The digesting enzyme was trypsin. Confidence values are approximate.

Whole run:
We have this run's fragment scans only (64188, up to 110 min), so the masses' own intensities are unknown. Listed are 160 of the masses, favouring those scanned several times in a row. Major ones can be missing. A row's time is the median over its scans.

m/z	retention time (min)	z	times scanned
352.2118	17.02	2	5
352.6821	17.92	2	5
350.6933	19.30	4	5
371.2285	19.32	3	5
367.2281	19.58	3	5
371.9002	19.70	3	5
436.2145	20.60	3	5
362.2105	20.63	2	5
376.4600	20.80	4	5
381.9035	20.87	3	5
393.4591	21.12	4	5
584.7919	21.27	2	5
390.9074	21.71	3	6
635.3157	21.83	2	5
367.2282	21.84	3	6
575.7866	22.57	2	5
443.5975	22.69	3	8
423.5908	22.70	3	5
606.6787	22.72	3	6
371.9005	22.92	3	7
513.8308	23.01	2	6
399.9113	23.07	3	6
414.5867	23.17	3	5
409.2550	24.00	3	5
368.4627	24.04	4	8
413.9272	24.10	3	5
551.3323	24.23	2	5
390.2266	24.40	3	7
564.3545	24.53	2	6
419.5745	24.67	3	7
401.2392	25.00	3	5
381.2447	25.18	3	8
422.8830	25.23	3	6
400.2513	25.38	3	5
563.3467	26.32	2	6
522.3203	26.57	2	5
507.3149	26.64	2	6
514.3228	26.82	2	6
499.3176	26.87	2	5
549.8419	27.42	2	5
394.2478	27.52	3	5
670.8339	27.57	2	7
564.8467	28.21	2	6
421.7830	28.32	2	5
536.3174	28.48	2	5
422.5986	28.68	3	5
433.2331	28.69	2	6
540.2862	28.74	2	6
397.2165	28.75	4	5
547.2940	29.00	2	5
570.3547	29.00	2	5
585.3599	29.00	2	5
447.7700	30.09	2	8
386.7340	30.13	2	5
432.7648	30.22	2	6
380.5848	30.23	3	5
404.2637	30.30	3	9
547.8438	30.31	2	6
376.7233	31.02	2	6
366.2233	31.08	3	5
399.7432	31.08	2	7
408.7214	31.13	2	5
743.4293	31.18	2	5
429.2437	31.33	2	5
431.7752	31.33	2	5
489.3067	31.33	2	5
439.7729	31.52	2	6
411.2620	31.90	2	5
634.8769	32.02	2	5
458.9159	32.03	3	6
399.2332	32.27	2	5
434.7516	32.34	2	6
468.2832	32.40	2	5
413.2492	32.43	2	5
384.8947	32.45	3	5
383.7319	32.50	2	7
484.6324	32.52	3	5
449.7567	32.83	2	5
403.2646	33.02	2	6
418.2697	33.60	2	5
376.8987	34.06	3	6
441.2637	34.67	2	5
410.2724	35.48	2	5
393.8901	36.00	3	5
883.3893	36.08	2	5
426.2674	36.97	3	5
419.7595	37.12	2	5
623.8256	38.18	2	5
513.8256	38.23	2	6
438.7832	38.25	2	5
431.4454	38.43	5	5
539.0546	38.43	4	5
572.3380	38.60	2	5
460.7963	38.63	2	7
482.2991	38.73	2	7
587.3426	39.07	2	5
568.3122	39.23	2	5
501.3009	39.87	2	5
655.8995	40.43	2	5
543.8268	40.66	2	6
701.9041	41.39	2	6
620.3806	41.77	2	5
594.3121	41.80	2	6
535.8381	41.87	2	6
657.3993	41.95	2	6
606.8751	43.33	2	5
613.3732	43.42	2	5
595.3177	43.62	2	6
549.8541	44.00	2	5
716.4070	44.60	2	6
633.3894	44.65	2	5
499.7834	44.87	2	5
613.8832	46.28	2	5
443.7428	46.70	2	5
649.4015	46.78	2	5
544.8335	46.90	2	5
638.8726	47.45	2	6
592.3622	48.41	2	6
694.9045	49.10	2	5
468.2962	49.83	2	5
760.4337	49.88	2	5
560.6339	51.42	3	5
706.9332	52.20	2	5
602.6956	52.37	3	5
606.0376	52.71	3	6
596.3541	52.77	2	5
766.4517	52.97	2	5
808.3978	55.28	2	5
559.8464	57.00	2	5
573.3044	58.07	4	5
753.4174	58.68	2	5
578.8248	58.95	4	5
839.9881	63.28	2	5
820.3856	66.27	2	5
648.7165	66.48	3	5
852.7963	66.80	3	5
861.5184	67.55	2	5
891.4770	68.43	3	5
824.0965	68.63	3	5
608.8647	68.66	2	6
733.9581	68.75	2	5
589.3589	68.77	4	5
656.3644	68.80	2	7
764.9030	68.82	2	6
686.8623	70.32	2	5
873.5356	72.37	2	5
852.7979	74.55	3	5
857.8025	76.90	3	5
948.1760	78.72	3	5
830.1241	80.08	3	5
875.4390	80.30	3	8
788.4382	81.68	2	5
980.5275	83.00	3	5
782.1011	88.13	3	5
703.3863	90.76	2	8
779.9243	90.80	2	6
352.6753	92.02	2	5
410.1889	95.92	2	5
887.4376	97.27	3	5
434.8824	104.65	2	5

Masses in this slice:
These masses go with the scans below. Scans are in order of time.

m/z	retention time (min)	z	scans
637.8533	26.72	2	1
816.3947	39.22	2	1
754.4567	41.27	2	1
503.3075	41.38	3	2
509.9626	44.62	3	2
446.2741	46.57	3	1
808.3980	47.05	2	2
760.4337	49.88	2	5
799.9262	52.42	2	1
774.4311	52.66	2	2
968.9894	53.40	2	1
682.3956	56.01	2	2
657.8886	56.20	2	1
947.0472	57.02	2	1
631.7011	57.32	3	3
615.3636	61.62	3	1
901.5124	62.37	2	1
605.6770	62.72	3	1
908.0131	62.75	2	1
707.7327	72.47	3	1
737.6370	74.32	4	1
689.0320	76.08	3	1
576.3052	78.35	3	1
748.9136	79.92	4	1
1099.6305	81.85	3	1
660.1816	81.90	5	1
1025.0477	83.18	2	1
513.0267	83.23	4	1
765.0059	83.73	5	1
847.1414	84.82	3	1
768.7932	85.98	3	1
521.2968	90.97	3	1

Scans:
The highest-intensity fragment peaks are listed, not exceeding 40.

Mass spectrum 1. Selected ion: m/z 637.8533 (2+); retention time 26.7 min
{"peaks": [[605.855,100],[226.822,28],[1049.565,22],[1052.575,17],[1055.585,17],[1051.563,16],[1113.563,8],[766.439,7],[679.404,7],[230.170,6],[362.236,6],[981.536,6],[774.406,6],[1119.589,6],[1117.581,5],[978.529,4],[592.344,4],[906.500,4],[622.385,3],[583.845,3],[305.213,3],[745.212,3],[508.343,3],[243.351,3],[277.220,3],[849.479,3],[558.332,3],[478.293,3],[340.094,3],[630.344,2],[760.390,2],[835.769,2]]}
Labelled peaks:
508.34 → y2
622.39 → y4
679.40 → y5
766.44 → y6
362.24 → b1
849.48 → y7-CH4SO
760.39 → b7-CH4SO
605.86 → parent-CH4SO²⁺
305.21 → intact tag
Best match: [+304.2071]-GM[+15.9949]SGGGGK[+304.2071]
Certainty: fairly high

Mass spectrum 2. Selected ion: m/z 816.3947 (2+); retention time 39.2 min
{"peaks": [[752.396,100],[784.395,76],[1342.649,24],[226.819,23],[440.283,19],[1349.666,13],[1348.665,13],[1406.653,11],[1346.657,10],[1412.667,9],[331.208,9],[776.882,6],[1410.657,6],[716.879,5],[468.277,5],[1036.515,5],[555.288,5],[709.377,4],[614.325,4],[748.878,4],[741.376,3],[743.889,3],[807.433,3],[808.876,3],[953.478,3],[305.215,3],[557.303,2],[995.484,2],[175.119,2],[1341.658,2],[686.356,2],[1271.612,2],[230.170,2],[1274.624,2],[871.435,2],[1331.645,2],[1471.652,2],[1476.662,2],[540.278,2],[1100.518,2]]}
Labelled peaks:
175.12 → y1
331.21 → y3
557.30 → y5
614.33 → y6
468.28 → b1
871.44 → b5
540.28 → y5-NH3
953.48 → y10-CH4SO
1100.52 → y11-CH4SO
807.43 → b5-CH4SO
440.28 → a1
784.40 → parent-CH4SO²⁺
305.22 → intact tag
Best match: [+304.2071]-YM[+15.9949]ANAM[+15.9949]GPEGVR
Certainty: fairly high

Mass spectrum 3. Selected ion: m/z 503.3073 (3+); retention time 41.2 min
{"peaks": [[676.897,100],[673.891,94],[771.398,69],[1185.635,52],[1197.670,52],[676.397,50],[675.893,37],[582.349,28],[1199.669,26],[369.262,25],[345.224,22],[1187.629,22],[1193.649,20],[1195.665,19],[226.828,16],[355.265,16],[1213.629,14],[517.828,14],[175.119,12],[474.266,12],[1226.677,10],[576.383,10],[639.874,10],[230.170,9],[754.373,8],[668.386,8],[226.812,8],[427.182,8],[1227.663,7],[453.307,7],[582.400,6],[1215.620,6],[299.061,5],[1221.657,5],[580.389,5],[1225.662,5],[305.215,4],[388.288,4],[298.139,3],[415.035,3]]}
Labelled peaks:
175.12 → y1
345.22 → y3
474.27 → y4
771.40 → y7
369.26 → b1²⁺
453.31 → b3²⁺
517.83 → b4²⁺
582.35 → b5²⁺
754.37 → y7-NH3
298.14 → internal PAE
427.18 → internal PAEE
305.22 → intact tag
Best match: [+304.2071]-K[+304.2071]PAEELGR
Certainty: high

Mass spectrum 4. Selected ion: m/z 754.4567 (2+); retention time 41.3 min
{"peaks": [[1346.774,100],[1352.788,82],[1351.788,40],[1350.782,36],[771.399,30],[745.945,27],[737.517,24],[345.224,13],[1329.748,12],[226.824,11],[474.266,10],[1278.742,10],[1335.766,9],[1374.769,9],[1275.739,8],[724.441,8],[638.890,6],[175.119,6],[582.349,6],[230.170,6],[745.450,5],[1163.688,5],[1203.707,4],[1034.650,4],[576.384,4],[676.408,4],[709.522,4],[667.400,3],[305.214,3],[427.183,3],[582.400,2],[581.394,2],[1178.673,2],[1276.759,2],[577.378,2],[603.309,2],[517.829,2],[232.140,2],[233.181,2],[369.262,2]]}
The same neutral mass as scan 3, in a different charge state and at about the same time. The peaks in common include that scan's b4²⁺, b5²⁺, y1, y3, y4 and y7.
Labelled peaks:
175.12 → y1
232.14 → y2
345.22 → y3
474.27 → y4
603.31 → y5
771.40 → y7
737.52 → b1
1034.65 → b4
517.83 → b4²⁺
1163.69 → b5
582.35 → b5²⁺
638.89 → b6²⁺
667.40 → b7²⁺
709.52 → a1
745.45 → parent-H2O²⁺
745.95 → parent-NH3²⁺
427.18 → internal PAEE
305.21 → intact tag
Best match: [+304.2071]-K[+304.2071]PAEELGR
Certainty: high

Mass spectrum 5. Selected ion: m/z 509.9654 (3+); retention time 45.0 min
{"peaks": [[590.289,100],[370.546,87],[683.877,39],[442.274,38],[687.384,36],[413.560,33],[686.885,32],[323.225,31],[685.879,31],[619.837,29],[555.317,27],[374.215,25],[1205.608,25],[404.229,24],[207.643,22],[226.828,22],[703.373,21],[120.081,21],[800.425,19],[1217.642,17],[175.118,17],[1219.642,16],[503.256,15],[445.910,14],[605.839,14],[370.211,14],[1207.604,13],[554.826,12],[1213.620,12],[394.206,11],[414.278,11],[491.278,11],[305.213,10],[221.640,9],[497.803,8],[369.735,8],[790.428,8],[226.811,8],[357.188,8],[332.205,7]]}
Labelled peaks:
175.12 → y1
369.74 → y3²⁺
554.83 → y7²⁺
491.28 → b2
790.43 → b5
305.21 → intact tag
Best match: [+304.2071]-DAVAEMK[+304.2071]R
Certainty: fairly high

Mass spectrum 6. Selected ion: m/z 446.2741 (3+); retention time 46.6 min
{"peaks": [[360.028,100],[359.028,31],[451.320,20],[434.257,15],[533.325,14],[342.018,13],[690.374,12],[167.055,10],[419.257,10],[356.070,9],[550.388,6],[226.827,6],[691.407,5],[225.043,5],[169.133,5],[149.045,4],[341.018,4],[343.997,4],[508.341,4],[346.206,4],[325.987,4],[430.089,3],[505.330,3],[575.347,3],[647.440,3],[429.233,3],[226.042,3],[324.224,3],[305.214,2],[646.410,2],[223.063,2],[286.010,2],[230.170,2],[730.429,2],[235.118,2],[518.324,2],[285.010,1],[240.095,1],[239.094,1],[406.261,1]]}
Labelled peaks:
451.32 → y1
550.39 → y2
647.44 → y3
324.22 → y3²⁺
419.26 → b1
518.32 → b2
575.35 → b3
690.37 → b4
305.21 → intact tag
Best match: [+304.2071]-NVGDPVK[+304.2071]
Certainty: high

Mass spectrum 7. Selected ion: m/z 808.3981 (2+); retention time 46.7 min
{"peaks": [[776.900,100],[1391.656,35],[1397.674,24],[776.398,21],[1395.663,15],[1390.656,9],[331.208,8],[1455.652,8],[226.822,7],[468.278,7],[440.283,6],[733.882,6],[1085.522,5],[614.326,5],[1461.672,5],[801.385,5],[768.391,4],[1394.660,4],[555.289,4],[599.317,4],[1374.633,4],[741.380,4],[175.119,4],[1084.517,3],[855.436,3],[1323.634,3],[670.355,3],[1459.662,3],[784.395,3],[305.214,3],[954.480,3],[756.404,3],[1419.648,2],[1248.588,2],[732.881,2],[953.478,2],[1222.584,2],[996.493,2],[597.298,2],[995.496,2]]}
Compared with scan 2, this peptide measures about 15.99 Da lighter. Recurring here: scan 2's b1, y1, y3 and y6. Shifted by that mass: that scan's b5 to 855.44.
Labelled peaks:
175.12 → y1
331.21 → y3
614.33 → y6
468.28 → b1
599.32 → b2
670.36 → b3
784.40 → b4
855.44 → b5
597.30 → y6-NH3
953.48 → y10-CH4SO
1084.52 → y11-CH4SO
995.50 → b7-CH4SO
440.28 → a1
756.40 → a4
776.40 → parent-CH4SO²⁺
305.21 → intact tag
954.48 → y10-CH4SO M+1
996.49 → b7-CH4SO M+1
Best match: [+304.2071]-YMANAM[+15.9949]GPEGVR
Certainty: fairly high

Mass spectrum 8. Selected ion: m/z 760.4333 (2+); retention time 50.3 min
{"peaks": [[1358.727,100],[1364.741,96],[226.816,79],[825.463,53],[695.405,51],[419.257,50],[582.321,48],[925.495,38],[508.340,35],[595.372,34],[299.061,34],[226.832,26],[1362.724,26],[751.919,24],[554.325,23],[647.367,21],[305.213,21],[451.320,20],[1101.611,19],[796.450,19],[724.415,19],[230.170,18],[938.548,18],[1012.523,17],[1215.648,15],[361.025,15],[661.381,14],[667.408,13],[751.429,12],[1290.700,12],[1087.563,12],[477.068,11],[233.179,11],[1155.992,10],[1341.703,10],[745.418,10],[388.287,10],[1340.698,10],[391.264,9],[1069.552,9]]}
Labelled peaks:
451.32 → y1
508.34 → y2
595.37 → y3
724.42 → y4
825.46 → y5
938.55 → y6
1101.61 → y7
419.26 → b1
582.32 → b2
695.41 → b3
796.45 → b4
925.50 → b5
1012.52 → b6
1069.55 → b7
391.26 → a1
554.33 → a2
667.41 → a3
751.43 → parent-H2O²⁺
751.92 → parent-NH3²⁺
305.21 → intact tag
Best match: [+304.2071]-NYITESGK[+304.2071]
Certainty: high

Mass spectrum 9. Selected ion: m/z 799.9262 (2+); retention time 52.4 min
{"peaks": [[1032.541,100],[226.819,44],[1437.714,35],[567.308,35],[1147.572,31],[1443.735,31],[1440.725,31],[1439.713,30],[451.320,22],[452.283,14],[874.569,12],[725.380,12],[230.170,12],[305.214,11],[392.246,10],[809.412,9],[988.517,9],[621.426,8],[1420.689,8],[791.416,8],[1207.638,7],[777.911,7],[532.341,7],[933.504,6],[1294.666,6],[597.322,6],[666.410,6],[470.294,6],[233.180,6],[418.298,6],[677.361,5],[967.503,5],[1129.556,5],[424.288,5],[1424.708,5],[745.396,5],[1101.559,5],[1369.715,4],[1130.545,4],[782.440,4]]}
Labelled peaks:
677.36 → y6
1032.54 → y10
1147.57 → y11
452.28 → b1
567.31 → b2
809.41 → b5
1129.56 → y11-H2O
1130.55 → y11-NH3
424.29 → a1
791.42 → parent-NH3²⁺
305.21 → intact tag
Best match: [+304.2071]-FN[+0.9840]GANITQTTAR
Certainty: fairly high

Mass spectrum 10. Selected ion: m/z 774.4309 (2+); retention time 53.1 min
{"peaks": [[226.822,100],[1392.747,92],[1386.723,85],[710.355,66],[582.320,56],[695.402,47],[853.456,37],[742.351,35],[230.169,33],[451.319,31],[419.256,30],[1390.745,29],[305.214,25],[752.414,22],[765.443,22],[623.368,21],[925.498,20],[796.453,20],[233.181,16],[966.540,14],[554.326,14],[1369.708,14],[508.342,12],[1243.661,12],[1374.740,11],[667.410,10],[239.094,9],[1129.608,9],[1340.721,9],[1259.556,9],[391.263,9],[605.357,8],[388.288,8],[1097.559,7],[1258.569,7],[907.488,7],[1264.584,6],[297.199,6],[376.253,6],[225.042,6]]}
Relative to scan 8, this peptide measures about 28.00 Da heavier. The peaks in common include that scan's b1, b2, b3, b4, b5, y1 and y2. Moved by the same mass: scan 8's b7 to 1097.56, y3 to 623.37, y4 to 752.41, y5 to 853.46, y6 to 966.54.
Labelled peaks:
451.32 → y1
508.34 → y2
623.37 → y3
752.41 → y4
853.46 → y5
966.54 → y6
1129.61 → y7
419.26 → b1
582.32 → b2
695.40 → b3
796.45 → b4
925.50 → b5
1097.56 → b7
605.36 → y3-H2O
907.49 → b5-H2O
391.26 → a1
554.33 → a2
667.41 → a3
305.21 → intact tag
Best match: [+304.2071]-NYITES[+27.9949]GK[+304.2071]
Certainty: fairly high

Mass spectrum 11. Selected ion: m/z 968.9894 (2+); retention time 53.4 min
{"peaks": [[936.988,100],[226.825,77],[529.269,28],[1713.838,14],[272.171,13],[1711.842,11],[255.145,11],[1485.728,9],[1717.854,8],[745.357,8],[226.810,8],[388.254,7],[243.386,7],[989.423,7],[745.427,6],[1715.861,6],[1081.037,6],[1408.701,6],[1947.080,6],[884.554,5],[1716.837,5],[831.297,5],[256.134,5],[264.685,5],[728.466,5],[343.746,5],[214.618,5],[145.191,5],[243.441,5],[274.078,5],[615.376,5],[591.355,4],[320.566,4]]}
Labelled peaks:
272.17 → y2
529.27 → y4
989.42 → y9
1485.73 → y15
1408.70 → b12
255.15 → y2-NH3
615.38 → b4-CH4SO
884.55 → b7-CH4SO
936.99 → parent-CH4SO²⁺
Best match: [+304.2071]-M[+15.9949]GGLLGVSNGSDQEPR
Certainty: fairly high

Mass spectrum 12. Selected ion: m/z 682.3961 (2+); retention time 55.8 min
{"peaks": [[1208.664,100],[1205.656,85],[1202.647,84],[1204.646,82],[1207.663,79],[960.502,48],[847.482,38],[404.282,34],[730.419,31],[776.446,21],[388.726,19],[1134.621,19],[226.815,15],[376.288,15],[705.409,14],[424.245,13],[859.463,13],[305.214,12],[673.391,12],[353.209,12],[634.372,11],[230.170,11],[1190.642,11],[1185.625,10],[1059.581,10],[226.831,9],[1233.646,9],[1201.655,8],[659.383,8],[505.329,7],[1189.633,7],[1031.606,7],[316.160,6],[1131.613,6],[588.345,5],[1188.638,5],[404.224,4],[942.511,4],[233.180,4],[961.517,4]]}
Labelled peaks:
404.22 → y4
588.35 → y6
659.38 → y7
730.42 → y8
859.46 → y9
960.50 → y10
404.28 → b1
505.33 → b2
634.37 → b3
705.41 → b4
776.45 → b5
847.48 → b6
1031.61 → b8
316.16 → y3-NH3
376.29 → a1
673.39 → parent-H2O²⁺
305.21 → intact tag
Best match: [+304.2071]-VTEAAALASAR
Certainty: high

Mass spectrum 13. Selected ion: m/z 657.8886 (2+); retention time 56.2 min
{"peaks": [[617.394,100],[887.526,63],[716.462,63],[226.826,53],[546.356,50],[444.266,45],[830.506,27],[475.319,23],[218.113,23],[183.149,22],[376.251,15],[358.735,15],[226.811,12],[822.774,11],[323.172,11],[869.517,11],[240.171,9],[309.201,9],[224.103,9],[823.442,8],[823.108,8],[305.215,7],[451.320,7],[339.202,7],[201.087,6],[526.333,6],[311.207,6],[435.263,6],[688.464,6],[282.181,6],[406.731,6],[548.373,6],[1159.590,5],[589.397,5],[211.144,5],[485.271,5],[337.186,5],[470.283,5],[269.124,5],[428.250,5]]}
Labelled peaks:
218.11 → y2
428.25 → y4
485.27 → y5
376.25 → b1
475.32 → b2
546.36 → b3
617.39 → b4
716.46 → b5
830.51 → b6
887.53 → b7
201.09 → y2-NH3
869.52 → b7-H2O
589.40 → a4
688.46 → a5
183.15 → internal PI-CO
211.14 → internal PI
269.12 → internal NGP
282.18 → internal PIA
339.20 → internal GPIA
305.22 → intact tag
Best match: [+304.2071]-AVAAVNGPIAQ
Certainty: high

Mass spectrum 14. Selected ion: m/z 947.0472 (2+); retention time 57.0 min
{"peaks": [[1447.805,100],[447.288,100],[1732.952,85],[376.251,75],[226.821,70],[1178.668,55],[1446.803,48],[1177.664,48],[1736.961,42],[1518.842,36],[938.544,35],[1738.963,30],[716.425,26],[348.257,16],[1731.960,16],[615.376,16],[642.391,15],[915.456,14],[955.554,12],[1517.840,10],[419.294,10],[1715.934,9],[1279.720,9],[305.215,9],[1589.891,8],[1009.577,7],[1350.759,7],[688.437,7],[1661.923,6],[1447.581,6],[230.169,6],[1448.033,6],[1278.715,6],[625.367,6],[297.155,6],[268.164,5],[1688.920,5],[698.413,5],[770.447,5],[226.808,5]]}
Labelled peaks:
642.39 → y6
770.45 → y7
938.54 → y9
1009.58 → y10
1177.66 → y12
1278.72 → y13
1446.80 → y15
1517.84 → y16
376.25 → b1
447.29 → b2
615.38 → b4
716.43 → b5
955.55 → b8
625.37 → y6-NH3
698.41 → b5-H2O
348.26 → a1
419.29 → a2
268.16 → internal PGL
297.16 → internal PAQ
305.22 → intact tag
1178.67 → y12 M+1
1279.72 → y13 M+1
Best match: [+304.2071]-AAPATPAAPAQPGLLSR
Certainty: high

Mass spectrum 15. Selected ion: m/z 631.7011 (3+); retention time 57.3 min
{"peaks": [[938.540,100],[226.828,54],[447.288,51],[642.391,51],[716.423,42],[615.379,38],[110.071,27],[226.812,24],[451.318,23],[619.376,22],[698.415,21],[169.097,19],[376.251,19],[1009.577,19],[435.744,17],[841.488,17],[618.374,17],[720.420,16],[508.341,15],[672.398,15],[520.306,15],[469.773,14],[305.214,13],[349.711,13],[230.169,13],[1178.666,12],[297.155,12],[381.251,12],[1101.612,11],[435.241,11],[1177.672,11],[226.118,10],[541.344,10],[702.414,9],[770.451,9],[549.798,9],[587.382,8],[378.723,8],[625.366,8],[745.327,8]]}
Same neutral mass as scan 14, in a different charge state and at about the same time. Shared peaks include that scan's b2, b4, b5, y6, y7, y9, y10 and y12.
Labelled peaks:
642.39 → y6
770.45 → y7
841.49 → y8
938.54 → y9
469.77 → y9²⁺
1009.58 → y10
1177.67 → y12
376.25 → b1
447.29 → b2
615.38 → b4
716.42 → b5
625.37 → y6-NH3
698.42 → b5-H2O
587.38 → a4
169.10 → internal AP
226.12 → internal QP
297.16 → internal PAQ
381.25 → internal PGLL
305.21 → intact tag
1178.67 → y12 M+1
Best match: [+304.2071]-AAPATPAAPAQPGLLSR
Certainty: high

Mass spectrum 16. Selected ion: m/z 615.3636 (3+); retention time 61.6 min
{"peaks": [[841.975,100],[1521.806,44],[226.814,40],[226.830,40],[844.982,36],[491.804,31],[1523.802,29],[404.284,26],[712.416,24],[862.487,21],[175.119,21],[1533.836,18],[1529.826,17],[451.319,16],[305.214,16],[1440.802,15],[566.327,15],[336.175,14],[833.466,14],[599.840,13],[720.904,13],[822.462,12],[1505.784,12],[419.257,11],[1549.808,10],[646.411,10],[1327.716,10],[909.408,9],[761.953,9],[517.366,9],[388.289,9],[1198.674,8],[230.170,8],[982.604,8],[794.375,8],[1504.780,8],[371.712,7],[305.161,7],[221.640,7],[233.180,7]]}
Labelled peaks:
175.12 → y1
982.60 → y5
491.80 → y5²⁺
1198.67 → y7
599.84 → y7²⁺
1327.72 → y8
1440.80 → y9
720.90 → y9²⁺
404.28 → b1
517.37 → b2
646.41 → b3
862.49 → b5
712.42 → b7²⁺
761.95 → b8²⁺
305.16 → y2-NH3
305.21 → intact tag
Best match: [+304.2071]-VIETDEK[+304.2071]VFR
Certainty: high

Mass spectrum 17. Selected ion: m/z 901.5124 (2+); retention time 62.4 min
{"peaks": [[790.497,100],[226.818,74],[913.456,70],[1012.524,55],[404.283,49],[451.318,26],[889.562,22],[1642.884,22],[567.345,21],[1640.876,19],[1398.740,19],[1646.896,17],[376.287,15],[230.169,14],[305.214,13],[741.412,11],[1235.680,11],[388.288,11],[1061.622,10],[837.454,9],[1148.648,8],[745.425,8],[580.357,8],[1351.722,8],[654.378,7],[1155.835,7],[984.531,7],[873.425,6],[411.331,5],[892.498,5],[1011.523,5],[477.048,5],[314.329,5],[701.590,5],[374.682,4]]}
Labelled peaks:
451.32 → y1
580.36 → y2
790.50 → y4
889.56 → y5
1061.62 → y7
1148.65 → y8
1235.68 → y9
1398.74 → y10
404.28 → b1
567.35 → b2
654.38 → b3
741.41 → b4
913.46 → b6
1012.52 → b7
376.29 → a1
984.53 → a7
892.50 → parent-H2O²⁺
305.21 → intact tag
Best match: [+304.2071]-VYSSGDVPLEK[+304.2071]
Certainty: high

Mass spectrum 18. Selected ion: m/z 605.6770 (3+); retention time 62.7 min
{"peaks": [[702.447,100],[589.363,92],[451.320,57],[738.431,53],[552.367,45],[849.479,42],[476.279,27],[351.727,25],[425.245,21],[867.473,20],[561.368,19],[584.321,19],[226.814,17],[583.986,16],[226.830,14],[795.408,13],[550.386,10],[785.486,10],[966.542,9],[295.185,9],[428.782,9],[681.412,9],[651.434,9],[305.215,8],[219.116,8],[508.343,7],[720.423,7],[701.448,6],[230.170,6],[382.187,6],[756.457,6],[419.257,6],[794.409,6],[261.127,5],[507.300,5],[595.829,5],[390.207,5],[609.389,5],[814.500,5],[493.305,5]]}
Labelled peaks:
451.32 → y1
552.37 → y2
681.41 → y3
738.43 → y4
867.47 → y5
966.54 → y6
419.26 → b1
476.28 → b2
589.36 → b3
702.45 → b4
849.48 → b5
720.42 → y4-H2O
785.49 → b5-CH4SO
561.37 → a3
261.13 → internal LM[+15.9949]
305.22 → intact tag
Best match: [+304.2071]-NGLLM[+15.9949]VEGETK[+304.2071]
Certainty: high

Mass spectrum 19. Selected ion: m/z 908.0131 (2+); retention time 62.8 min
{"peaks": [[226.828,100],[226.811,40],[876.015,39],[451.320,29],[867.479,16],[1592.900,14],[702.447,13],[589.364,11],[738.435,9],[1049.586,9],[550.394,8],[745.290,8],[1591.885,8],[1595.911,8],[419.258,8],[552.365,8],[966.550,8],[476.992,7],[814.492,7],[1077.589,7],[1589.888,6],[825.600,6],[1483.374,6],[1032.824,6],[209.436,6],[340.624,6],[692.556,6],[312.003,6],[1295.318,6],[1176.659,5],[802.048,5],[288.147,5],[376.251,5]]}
The same neutral mass as scan 18, in a different charge state and at about the same time. Recurring here: scan 18's b1, b3, b4, y1, y2, y4, y5 and y6.
Labelled peaks:
451.32 → y1
552.37 → y2
738.44 → y4
867.48 → y5
966.55 → y6
419.26 → b1
589.36 → b3
702.45 → b4
1077.59 → b7
1049.59 → y7-CH4SO
876.02 → parent-CH4SO²⁺
Best match: [+304.2071]-NGLLM[+15.9949]VEGETK[+304.2071]
Certainty: high

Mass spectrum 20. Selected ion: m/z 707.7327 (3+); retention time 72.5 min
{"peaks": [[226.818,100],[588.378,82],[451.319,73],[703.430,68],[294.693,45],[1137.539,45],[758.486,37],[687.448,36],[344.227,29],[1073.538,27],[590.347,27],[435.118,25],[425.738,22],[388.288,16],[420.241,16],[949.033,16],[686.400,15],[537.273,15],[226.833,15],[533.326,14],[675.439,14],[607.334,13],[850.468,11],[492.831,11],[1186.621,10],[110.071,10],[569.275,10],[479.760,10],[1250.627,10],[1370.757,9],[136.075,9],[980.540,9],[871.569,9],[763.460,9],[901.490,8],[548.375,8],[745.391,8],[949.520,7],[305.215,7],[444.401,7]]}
Labelled peaks:
451.32 → y1
588.38 → y2
294.69 → y2²⁺
687.45 → y3
344.23 → y3²⁺
758.49 → y4
871.57 → y5
492.83 → y6²⁺
420.24 → b1
533.33 → b2
590.35 → b3
703.43 → b4
850.47 → b5
1137.54 → b8
1250.63 → b9
901.49 → b6-CH4SO
1073.54 → b8-CH4SO
1186.62 → b9-CH4SO
1370.76 → b11-CH4SO
675.44 → a4
686.40 → parent-CH4SO³⁺
435.12 → internal M[+15.9949]DGD
110.07 → H immonium
305.22 → intact tag
Best match: [+304.2071]-DIGIM[+15.9949]DGDLLAVHK[+304.2071]
Certainty: high

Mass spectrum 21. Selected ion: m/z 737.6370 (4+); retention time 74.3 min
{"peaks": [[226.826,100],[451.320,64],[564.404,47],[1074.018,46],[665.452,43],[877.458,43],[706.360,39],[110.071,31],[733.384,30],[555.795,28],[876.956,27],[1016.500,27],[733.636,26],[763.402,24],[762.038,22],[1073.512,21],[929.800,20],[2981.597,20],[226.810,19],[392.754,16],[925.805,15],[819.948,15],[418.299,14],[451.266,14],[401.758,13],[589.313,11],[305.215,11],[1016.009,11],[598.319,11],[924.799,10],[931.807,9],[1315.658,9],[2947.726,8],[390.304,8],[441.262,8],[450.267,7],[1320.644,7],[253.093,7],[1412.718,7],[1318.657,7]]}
Labelled peaks:
451.32 → y1
564.40 → y2
665.45 → y3
401.76 → y4²⁺
598.32 → y7²⁺
418.30 → b1
441.26 → b5²⁺
555.80 → b7²⁺
706.36 → b10²⁺
876.96 → b13²⁺
1016.01 → b15²⁺
1073.51 → b16²⁺
392.75 → y4-H2O²⁺
450.27 → y5-H2O²⁺
589.31 → y7-H2O²⁺
390.30 → a1
733.38 → parent-NH3⁴⁺
253.09 → internal DH
110.07 → H immonium
305.22 → intact tag
733.64 → parent-NH3⁴⁺ M+1
877.46 → b13²⁺ M+1
1074.02 → b16²⁺ M+1
Best match: [+304.2071]-ISGYRNDVSDLIDYDDHTLK[+304.2071]
Certainty: high

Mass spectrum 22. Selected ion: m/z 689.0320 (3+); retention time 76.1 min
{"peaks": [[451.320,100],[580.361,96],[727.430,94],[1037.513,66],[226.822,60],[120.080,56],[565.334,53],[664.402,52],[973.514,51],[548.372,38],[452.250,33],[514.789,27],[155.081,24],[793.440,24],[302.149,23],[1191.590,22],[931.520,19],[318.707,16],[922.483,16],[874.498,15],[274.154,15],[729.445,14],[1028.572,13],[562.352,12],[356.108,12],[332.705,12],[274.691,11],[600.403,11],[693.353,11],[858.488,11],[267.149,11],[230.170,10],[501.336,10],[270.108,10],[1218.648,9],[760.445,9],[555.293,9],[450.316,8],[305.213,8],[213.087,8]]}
Labelled peaks:
451.32 → y1
580.36 → y2
727.43 → y3
874.50 → y4
931.52 → y5
1028.57 → y6
514.79 → y6²⁺
452.25 → b1
565.33 → b2
664.40 → b3
793.44 → b4
922.48 → b5
1037.51 → b6
1191.59 → b8
562.35 → y2-H2O
501.34 → b2-CH4SO
600.40 → b3-CH4SO
729.45 → b4-CH4SO
858.49 → b5-CH4SO
973.51 → b6-CH4SO
155.08 → internal PG
213.09 → internal DP
270.11 → internal DPG
302.15 → internal PGF
120.08 → F immonium
305.21 → intact tag
Best match: [+304.2071]-M[+15.9949]LVEEDPGFFEK[+304.2071]
Certainty: high

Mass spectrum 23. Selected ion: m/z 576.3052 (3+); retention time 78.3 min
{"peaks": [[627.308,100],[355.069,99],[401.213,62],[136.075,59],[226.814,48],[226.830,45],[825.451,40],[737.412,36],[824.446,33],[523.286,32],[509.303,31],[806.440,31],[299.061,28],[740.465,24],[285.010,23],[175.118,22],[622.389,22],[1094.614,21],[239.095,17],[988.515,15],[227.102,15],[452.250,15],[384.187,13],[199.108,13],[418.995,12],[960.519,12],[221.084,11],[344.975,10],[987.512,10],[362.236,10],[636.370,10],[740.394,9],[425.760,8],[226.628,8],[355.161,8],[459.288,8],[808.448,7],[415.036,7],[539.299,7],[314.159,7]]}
Labelled peaks:
175.12 → y1
401.21 → y3
627.31 → y5
314.16 → y5²⁺
740.39 → y6
362.24 → b1
509.30 → b2
622.39 → b3
737.41 → b4
824.45 → b5
987.51 → b6
384.19 → y3-NH3
806.44 → b5-H2O
199.11 → internal PE-CO
227.10 → internal PE
136.08 → Y immonium
Best match: [+304.2071]-GFLDSYIPEPER
Certainty: high

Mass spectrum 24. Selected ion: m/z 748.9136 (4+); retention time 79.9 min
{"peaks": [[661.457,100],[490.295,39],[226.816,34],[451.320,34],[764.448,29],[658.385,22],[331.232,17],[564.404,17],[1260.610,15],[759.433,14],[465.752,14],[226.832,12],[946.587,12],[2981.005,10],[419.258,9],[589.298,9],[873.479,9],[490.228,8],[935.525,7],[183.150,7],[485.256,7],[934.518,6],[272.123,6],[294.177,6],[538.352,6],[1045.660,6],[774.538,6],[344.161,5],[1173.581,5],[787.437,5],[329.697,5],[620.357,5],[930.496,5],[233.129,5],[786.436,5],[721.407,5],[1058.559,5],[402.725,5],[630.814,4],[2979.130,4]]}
Labelled peaks:
451.32 → y1
564.40 → y2
661.46 → y3
331.23 → y3²⁺
774.54 → y4
946.59 → y6
1045.66 → y7
419.26 → b1
490.30 → b2
658.39 → b4
759.43 → b5
873.48 → b6
930.50 → b7
1058.56 → b9
1173.58 → b10
1260.61 → b11
272.12 → internal VGD
490.23 → internal PYTQ
589.30 → internal PYTQV
Best match: [+304.2071]-NAPATNGGADSPYTQVVVGDIPLK[+304.2071]
Certainty: high

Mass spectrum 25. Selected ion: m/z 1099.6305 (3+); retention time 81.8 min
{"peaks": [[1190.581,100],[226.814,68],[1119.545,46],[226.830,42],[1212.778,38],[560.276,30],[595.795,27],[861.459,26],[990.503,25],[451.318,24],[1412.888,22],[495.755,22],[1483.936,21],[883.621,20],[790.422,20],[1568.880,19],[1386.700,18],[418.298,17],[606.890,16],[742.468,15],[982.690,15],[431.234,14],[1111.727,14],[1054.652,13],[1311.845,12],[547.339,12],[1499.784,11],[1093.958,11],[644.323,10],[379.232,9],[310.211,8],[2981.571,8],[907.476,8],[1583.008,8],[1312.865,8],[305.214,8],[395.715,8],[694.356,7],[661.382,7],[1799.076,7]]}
Labelled peaks:
451.32 → y1
883.62 → y2
982.69 → y3
1111.73 → y4
1212.78 → y5
606.89 → y5²⁺
1311.85 → y6
1412.89 → y7
1483.94 → y8
742.47 → y8²⁺
1583.01 → y9
418.30 → b1
547.34 → b2
661.38 → b3
790.42 → b4
861.46 → b5
990.50 → b6
1119.55 → b7
1190.58 → b8
1386.70 → b10
1499.78 → b11
1093.96 → parent-NH3³⁺
310.21 → internal PVL
305.21 → intact tag
Best match: [+304.2071]-IENEAEEAPVLSQVATVTEVK[+304.2071]K[+304.2071]
Certainty: high

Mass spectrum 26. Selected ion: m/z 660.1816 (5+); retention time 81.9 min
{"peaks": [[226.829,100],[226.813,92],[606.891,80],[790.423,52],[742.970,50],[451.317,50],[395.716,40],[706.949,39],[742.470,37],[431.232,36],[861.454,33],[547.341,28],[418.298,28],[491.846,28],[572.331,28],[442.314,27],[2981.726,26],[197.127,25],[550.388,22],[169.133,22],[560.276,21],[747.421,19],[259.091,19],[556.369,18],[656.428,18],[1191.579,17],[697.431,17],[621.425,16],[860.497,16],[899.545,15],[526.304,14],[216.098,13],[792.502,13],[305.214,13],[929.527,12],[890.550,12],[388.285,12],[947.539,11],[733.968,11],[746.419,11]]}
The same neutral mass as scan 25, at another charge and at about the same time. Recurring here: that scan's b1, b2, b4, b5, y1, y5²⁺ and y8²⁺.
Labelled peaks:
451.32 → y1
442.31 → y2²⁺
491.85 → y3²⁺
556.37 → y4²⁺
606.89 → y5²⁺
656.43 → y6²⁺
706.95 → y7²⁺
742.47 → y8²⁺
899.55 → y11²⁺
418.30 → b1
547.34 → b2
790.42 → b4
861.45 → b5
890.55 → y11-H2O²⁺
169.13 → internal PV-CO
197.13 → internal PV
216.10 → internal SQ
259.09 → internal EE
305.21 → intact tag
742.97 → y8²⁺ M+1
Best match: [+304.2071]-IENEAEEAPVLSQVATVTEVK[+304.2071]K[+304.2071]
Certainty: high

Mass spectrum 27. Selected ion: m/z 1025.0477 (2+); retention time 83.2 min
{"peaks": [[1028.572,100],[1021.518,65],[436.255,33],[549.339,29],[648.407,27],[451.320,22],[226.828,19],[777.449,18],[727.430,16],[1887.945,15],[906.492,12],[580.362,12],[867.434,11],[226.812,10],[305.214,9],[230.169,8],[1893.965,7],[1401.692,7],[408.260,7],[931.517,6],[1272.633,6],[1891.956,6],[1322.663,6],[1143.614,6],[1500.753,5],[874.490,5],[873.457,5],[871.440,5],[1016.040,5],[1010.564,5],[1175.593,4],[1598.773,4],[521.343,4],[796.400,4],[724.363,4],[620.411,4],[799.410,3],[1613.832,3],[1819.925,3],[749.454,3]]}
Relative to scan 22, the neutral mass is about 15.99 Da lighter. The peaks in common include that scan's y1, y2, y3, y4, y5 and y6. Shifted by that mass: that scan's b1 to 436.26, b2 to 549.34, b3 to 648.41, b4 to 777.45, b5 to 906.49.
Labelled peaks:
451.32 → y1
580.36 → y2
727.43 → y3
874.49 → y4
931.52 → y5
1028.57 → y6
1272.63 → y8
1401.69 → y9
1500.75 → y10
1613.83 → y11
436.26 → b1
549.34 → b2
648.41 → b3
777.45 → b4
906.49 → b5
1021.52 → b6
1175.59 → b8
1322.66 → b9
1598.77 → b11
1010.56 → y6-H2O
408.26 → a1
521.34 → a2
620.41 → a3
749.45 → a4
1016.04 → parent-H2O²⁺
305.21 → intact tag
Best match: [+304.2071]-MLVEEDPGFFEK[+304.2071]
Certainty: high

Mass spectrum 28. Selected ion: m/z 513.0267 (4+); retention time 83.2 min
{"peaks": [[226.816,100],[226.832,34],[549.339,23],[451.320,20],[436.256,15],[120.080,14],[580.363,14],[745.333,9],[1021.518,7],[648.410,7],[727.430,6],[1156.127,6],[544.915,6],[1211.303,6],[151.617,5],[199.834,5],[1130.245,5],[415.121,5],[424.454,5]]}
Same neutral mass as scan 27, in a different charge state and at about the same time. Recurring here: scan 27's b1, b2, b3, b6, y1, y2 and y3.
Labelled peaks:
451.32 → y1
580.36 → y2
727.43 → y3
436.26 → b1
549.34 → b2
648.41 → b3
1021.52 → b6
120.08 → F immonium
Best match: [+304.2071]-MLVEEDPGFFEK[+304.2071]
Certainty: high

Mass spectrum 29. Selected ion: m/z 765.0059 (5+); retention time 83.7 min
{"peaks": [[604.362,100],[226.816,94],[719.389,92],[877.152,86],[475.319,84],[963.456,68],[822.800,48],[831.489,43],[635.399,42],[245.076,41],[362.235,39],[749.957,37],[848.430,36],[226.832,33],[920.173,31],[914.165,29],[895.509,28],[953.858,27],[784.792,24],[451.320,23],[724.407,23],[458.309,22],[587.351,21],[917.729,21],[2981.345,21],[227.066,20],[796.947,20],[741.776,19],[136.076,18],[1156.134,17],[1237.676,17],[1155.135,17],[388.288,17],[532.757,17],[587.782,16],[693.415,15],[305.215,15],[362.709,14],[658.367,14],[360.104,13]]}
Labelled peaks:
458.31 → y4
587.35 → y5
724.41 → y6
362.71 → y6²⁺
635.40 → y8²⁺
895.51 → y12²⁺
822.80 → y15³⁺
877.15 → y16³⁺
362.24 → b1
475.32 → b2
604.36 → b3
719.39 → b4
848.43 → b5
963.46 → b6
227.07 → internal ED-H2O
245.08 → internal ED
360.10 → internal DED
136.08 → Y immonium
305.22 → intact tag
Best match: [+304.2071]-GLEDEDTQYDEK[+304.2071]EYIDK[+304.2071]IHELIGR
Certainty: high

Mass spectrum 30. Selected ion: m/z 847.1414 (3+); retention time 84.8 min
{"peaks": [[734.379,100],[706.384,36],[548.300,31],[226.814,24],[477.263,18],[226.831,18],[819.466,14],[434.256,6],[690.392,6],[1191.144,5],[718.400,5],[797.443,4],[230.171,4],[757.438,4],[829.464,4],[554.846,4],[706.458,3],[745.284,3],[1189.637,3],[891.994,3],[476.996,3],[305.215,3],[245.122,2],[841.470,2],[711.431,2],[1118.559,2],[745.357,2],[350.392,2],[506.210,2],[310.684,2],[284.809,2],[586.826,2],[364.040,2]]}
Labelled peaks:
757.44 → y7
1118.56 → y10
434.26 → b1
554.85 → b4²⁺
711.43 → b7²⁺
891.99 → b10²⁺
841.47 → parent-NH3³⁺
305.22 → intact tag
Best match: [+304.2071]-EEIK[+304.2071]IAETEMPGLMALR
Certainty: fairly high

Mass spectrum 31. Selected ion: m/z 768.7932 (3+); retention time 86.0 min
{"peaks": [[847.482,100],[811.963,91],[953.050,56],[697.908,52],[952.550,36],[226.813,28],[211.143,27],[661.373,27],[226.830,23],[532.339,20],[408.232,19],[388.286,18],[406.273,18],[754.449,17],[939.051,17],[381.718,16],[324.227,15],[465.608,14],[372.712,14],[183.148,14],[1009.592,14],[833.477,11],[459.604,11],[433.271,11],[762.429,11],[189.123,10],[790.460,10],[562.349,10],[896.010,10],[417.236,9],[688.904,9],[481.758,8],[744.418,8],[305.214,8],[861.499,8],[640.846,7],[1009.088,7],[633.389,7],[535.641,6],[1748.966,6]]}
Labelled peaks:
189.12 → y2
433.27 → b2
532.34 → b3
762.43 → b5
697.91 → b8²⁺
754.45 → b9²⁺
811.96 → b10²⁺
847.48 → b11²⁺
896.01 → b12²⁺
952.55 → b13²⁺
1009.09 → b14²⁺
744.42 → b5-H2O
688.90 → b8-H2O²⁺
183.15 → internal PL-CO
211.14 → internal PL
324.23 → internal PLI
562.35 → internal EK[+304.2071]
633.39 → internal AEK[+304.2071]
790.46 → internal EK[+304.2071]LD
305.21 → intact tag
953.05 → b13²⁺ M+1
1009.59 → b14²⁺ M+1
Best match: [+304.2071]-GAVETAEK[+304.2071]LDAPLIVVA
Certainty: high

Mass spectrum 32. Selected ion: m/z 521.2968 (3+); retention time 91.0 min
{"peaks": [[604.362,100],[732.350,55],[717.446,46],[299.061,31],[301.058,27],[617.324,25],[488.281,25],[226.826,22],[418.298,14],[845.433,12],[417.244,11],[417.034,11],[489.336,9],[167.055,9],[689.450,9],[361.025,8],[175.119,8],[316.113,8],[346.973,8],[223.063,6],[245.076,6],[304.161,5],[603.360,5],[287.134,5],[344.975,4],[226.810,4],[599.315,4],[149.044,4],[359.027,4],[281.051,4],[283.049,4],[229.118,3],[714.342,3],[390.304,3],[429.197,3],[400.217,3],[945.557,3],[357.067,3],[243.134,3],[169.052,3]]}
Labelled peaks:
175.12 → y1
304.16 → y2
417.24 → y3
488.28 → y4
617.32 → y5
732.35 → y6
845.43 → y7
418.30 → b1
489.34 → b2
604.36 → b3
717.45 → b4
945.56 → b6
287.13 → y2-NH3
400.22 → y3-NH3
599.32 → y5-H2O
714.34 → y6-H2O
390.30 → a1
689.45 → a4
229.12 → internal DL
243.13 → internal LE
245.08 → internal DE
316.11 → internal DEA
429.20 → internal LDEA
Best match: [+304.2071]-LADLLDEALER
Certainty: high

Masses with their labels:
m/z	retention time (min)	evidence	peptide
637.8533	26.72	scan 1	[+304.2071]-GM[+15.9949]SGGGGK[+304.2071]
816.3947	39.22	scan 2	[+304.2071]-YM[+15.9949]ANAM[+15.9949]GPEGVR
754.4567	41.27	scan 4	[+304.2071]-K[+304.2071]PAEELGR
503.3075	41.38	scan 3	[+304.2071]-K[+304.2071]PAEELGR
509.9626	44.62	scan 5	[+304.2071]-DAVAEMK[+304.2071]R
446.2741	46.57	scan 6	[+304.2071]-NVGDPVK[+304.2071]
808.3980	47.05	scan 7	[+304.2071]-YMANAM[+15.9949]GPEGVR
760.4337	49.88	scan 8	[+304.2071]-NYITESGK[+304.2071]
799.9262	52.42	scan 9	[+304.2071]-FN[+0.9840]GANITQTTAR
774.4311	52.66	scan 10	[+304.2071]-NYITES[+27.9949]GK[+304.2071]
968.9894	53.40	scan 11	[+304.2071]-M[+15.9949]GGLLGVSNGSDQEPR
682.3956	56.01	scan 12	[+304.2071]-VTEAAALASAR
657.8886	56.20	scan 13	[+304.2071]-AVAAVNGPIAQ
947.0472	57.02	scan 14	[+304.2071]-AAPATPAAPAQPGLLSR
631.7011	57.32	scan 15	[+304.2071]-AAPATPAAPAQPGLLSR
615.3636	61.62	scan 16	[+304.2071]-VIETDEK[+304.2071]VFR
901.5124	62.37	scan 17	[+304.2071]-VYSSGDVPLEK[+304.2071]
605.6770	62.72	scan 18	[+304.2071]-NGLLM[+15.9949]VEGETK[+304.2071]
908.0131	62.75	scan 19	[+304.2071]-NGLLM[+15.9949]VEGETK[+304.2071]
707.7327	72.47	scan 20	[+304.2071]-DIGIM[+15.9949]DGDLLAVHK[+304.2071]
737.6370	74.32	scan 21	[+304.2071]-ISGYRNDVSDLIDYDDHTLK[+304.2071]
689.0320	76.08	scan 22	[+304.2071]-M[+15.9949]LVEEDPGFFEK[+304.2071]
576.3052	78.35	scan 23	[+304.2071]-GFLDSYIPEPER
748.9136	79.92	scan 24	[+304.2071]-NAPATNGGADSPYTQVVVGDIPLK[+304.2071]
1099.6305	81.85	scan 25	[+304.2071]-IENEAEEAPVLSQVATVTEVK[+304.2071]K[+304.2071]
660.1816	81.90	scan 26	[+304.2071]-IENEAEEAPVLSQVATVTEVK[+304.2071]K[+304.2071]
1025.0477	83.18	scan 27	[+304.2071]-MLVEEDPGFFEK[+304.2071]
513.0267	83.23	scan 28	[+304.2071]-MLVEEDPGFFEK[+304.2071]
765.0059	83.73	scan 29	[+304.2071]-GLEDEDTQYDEK[+304.2071]EYIDK[+304.2071]IHELIGR
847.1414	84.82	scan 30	[+304.2071]-EEIK[+304.2071]IAETEMPGLMALR
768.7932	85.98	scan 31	[+304.2071]-GAVETAEK[+304.2071]LDAPLIVVA
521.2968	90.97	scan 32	[+304.2071]-LADLLDEALER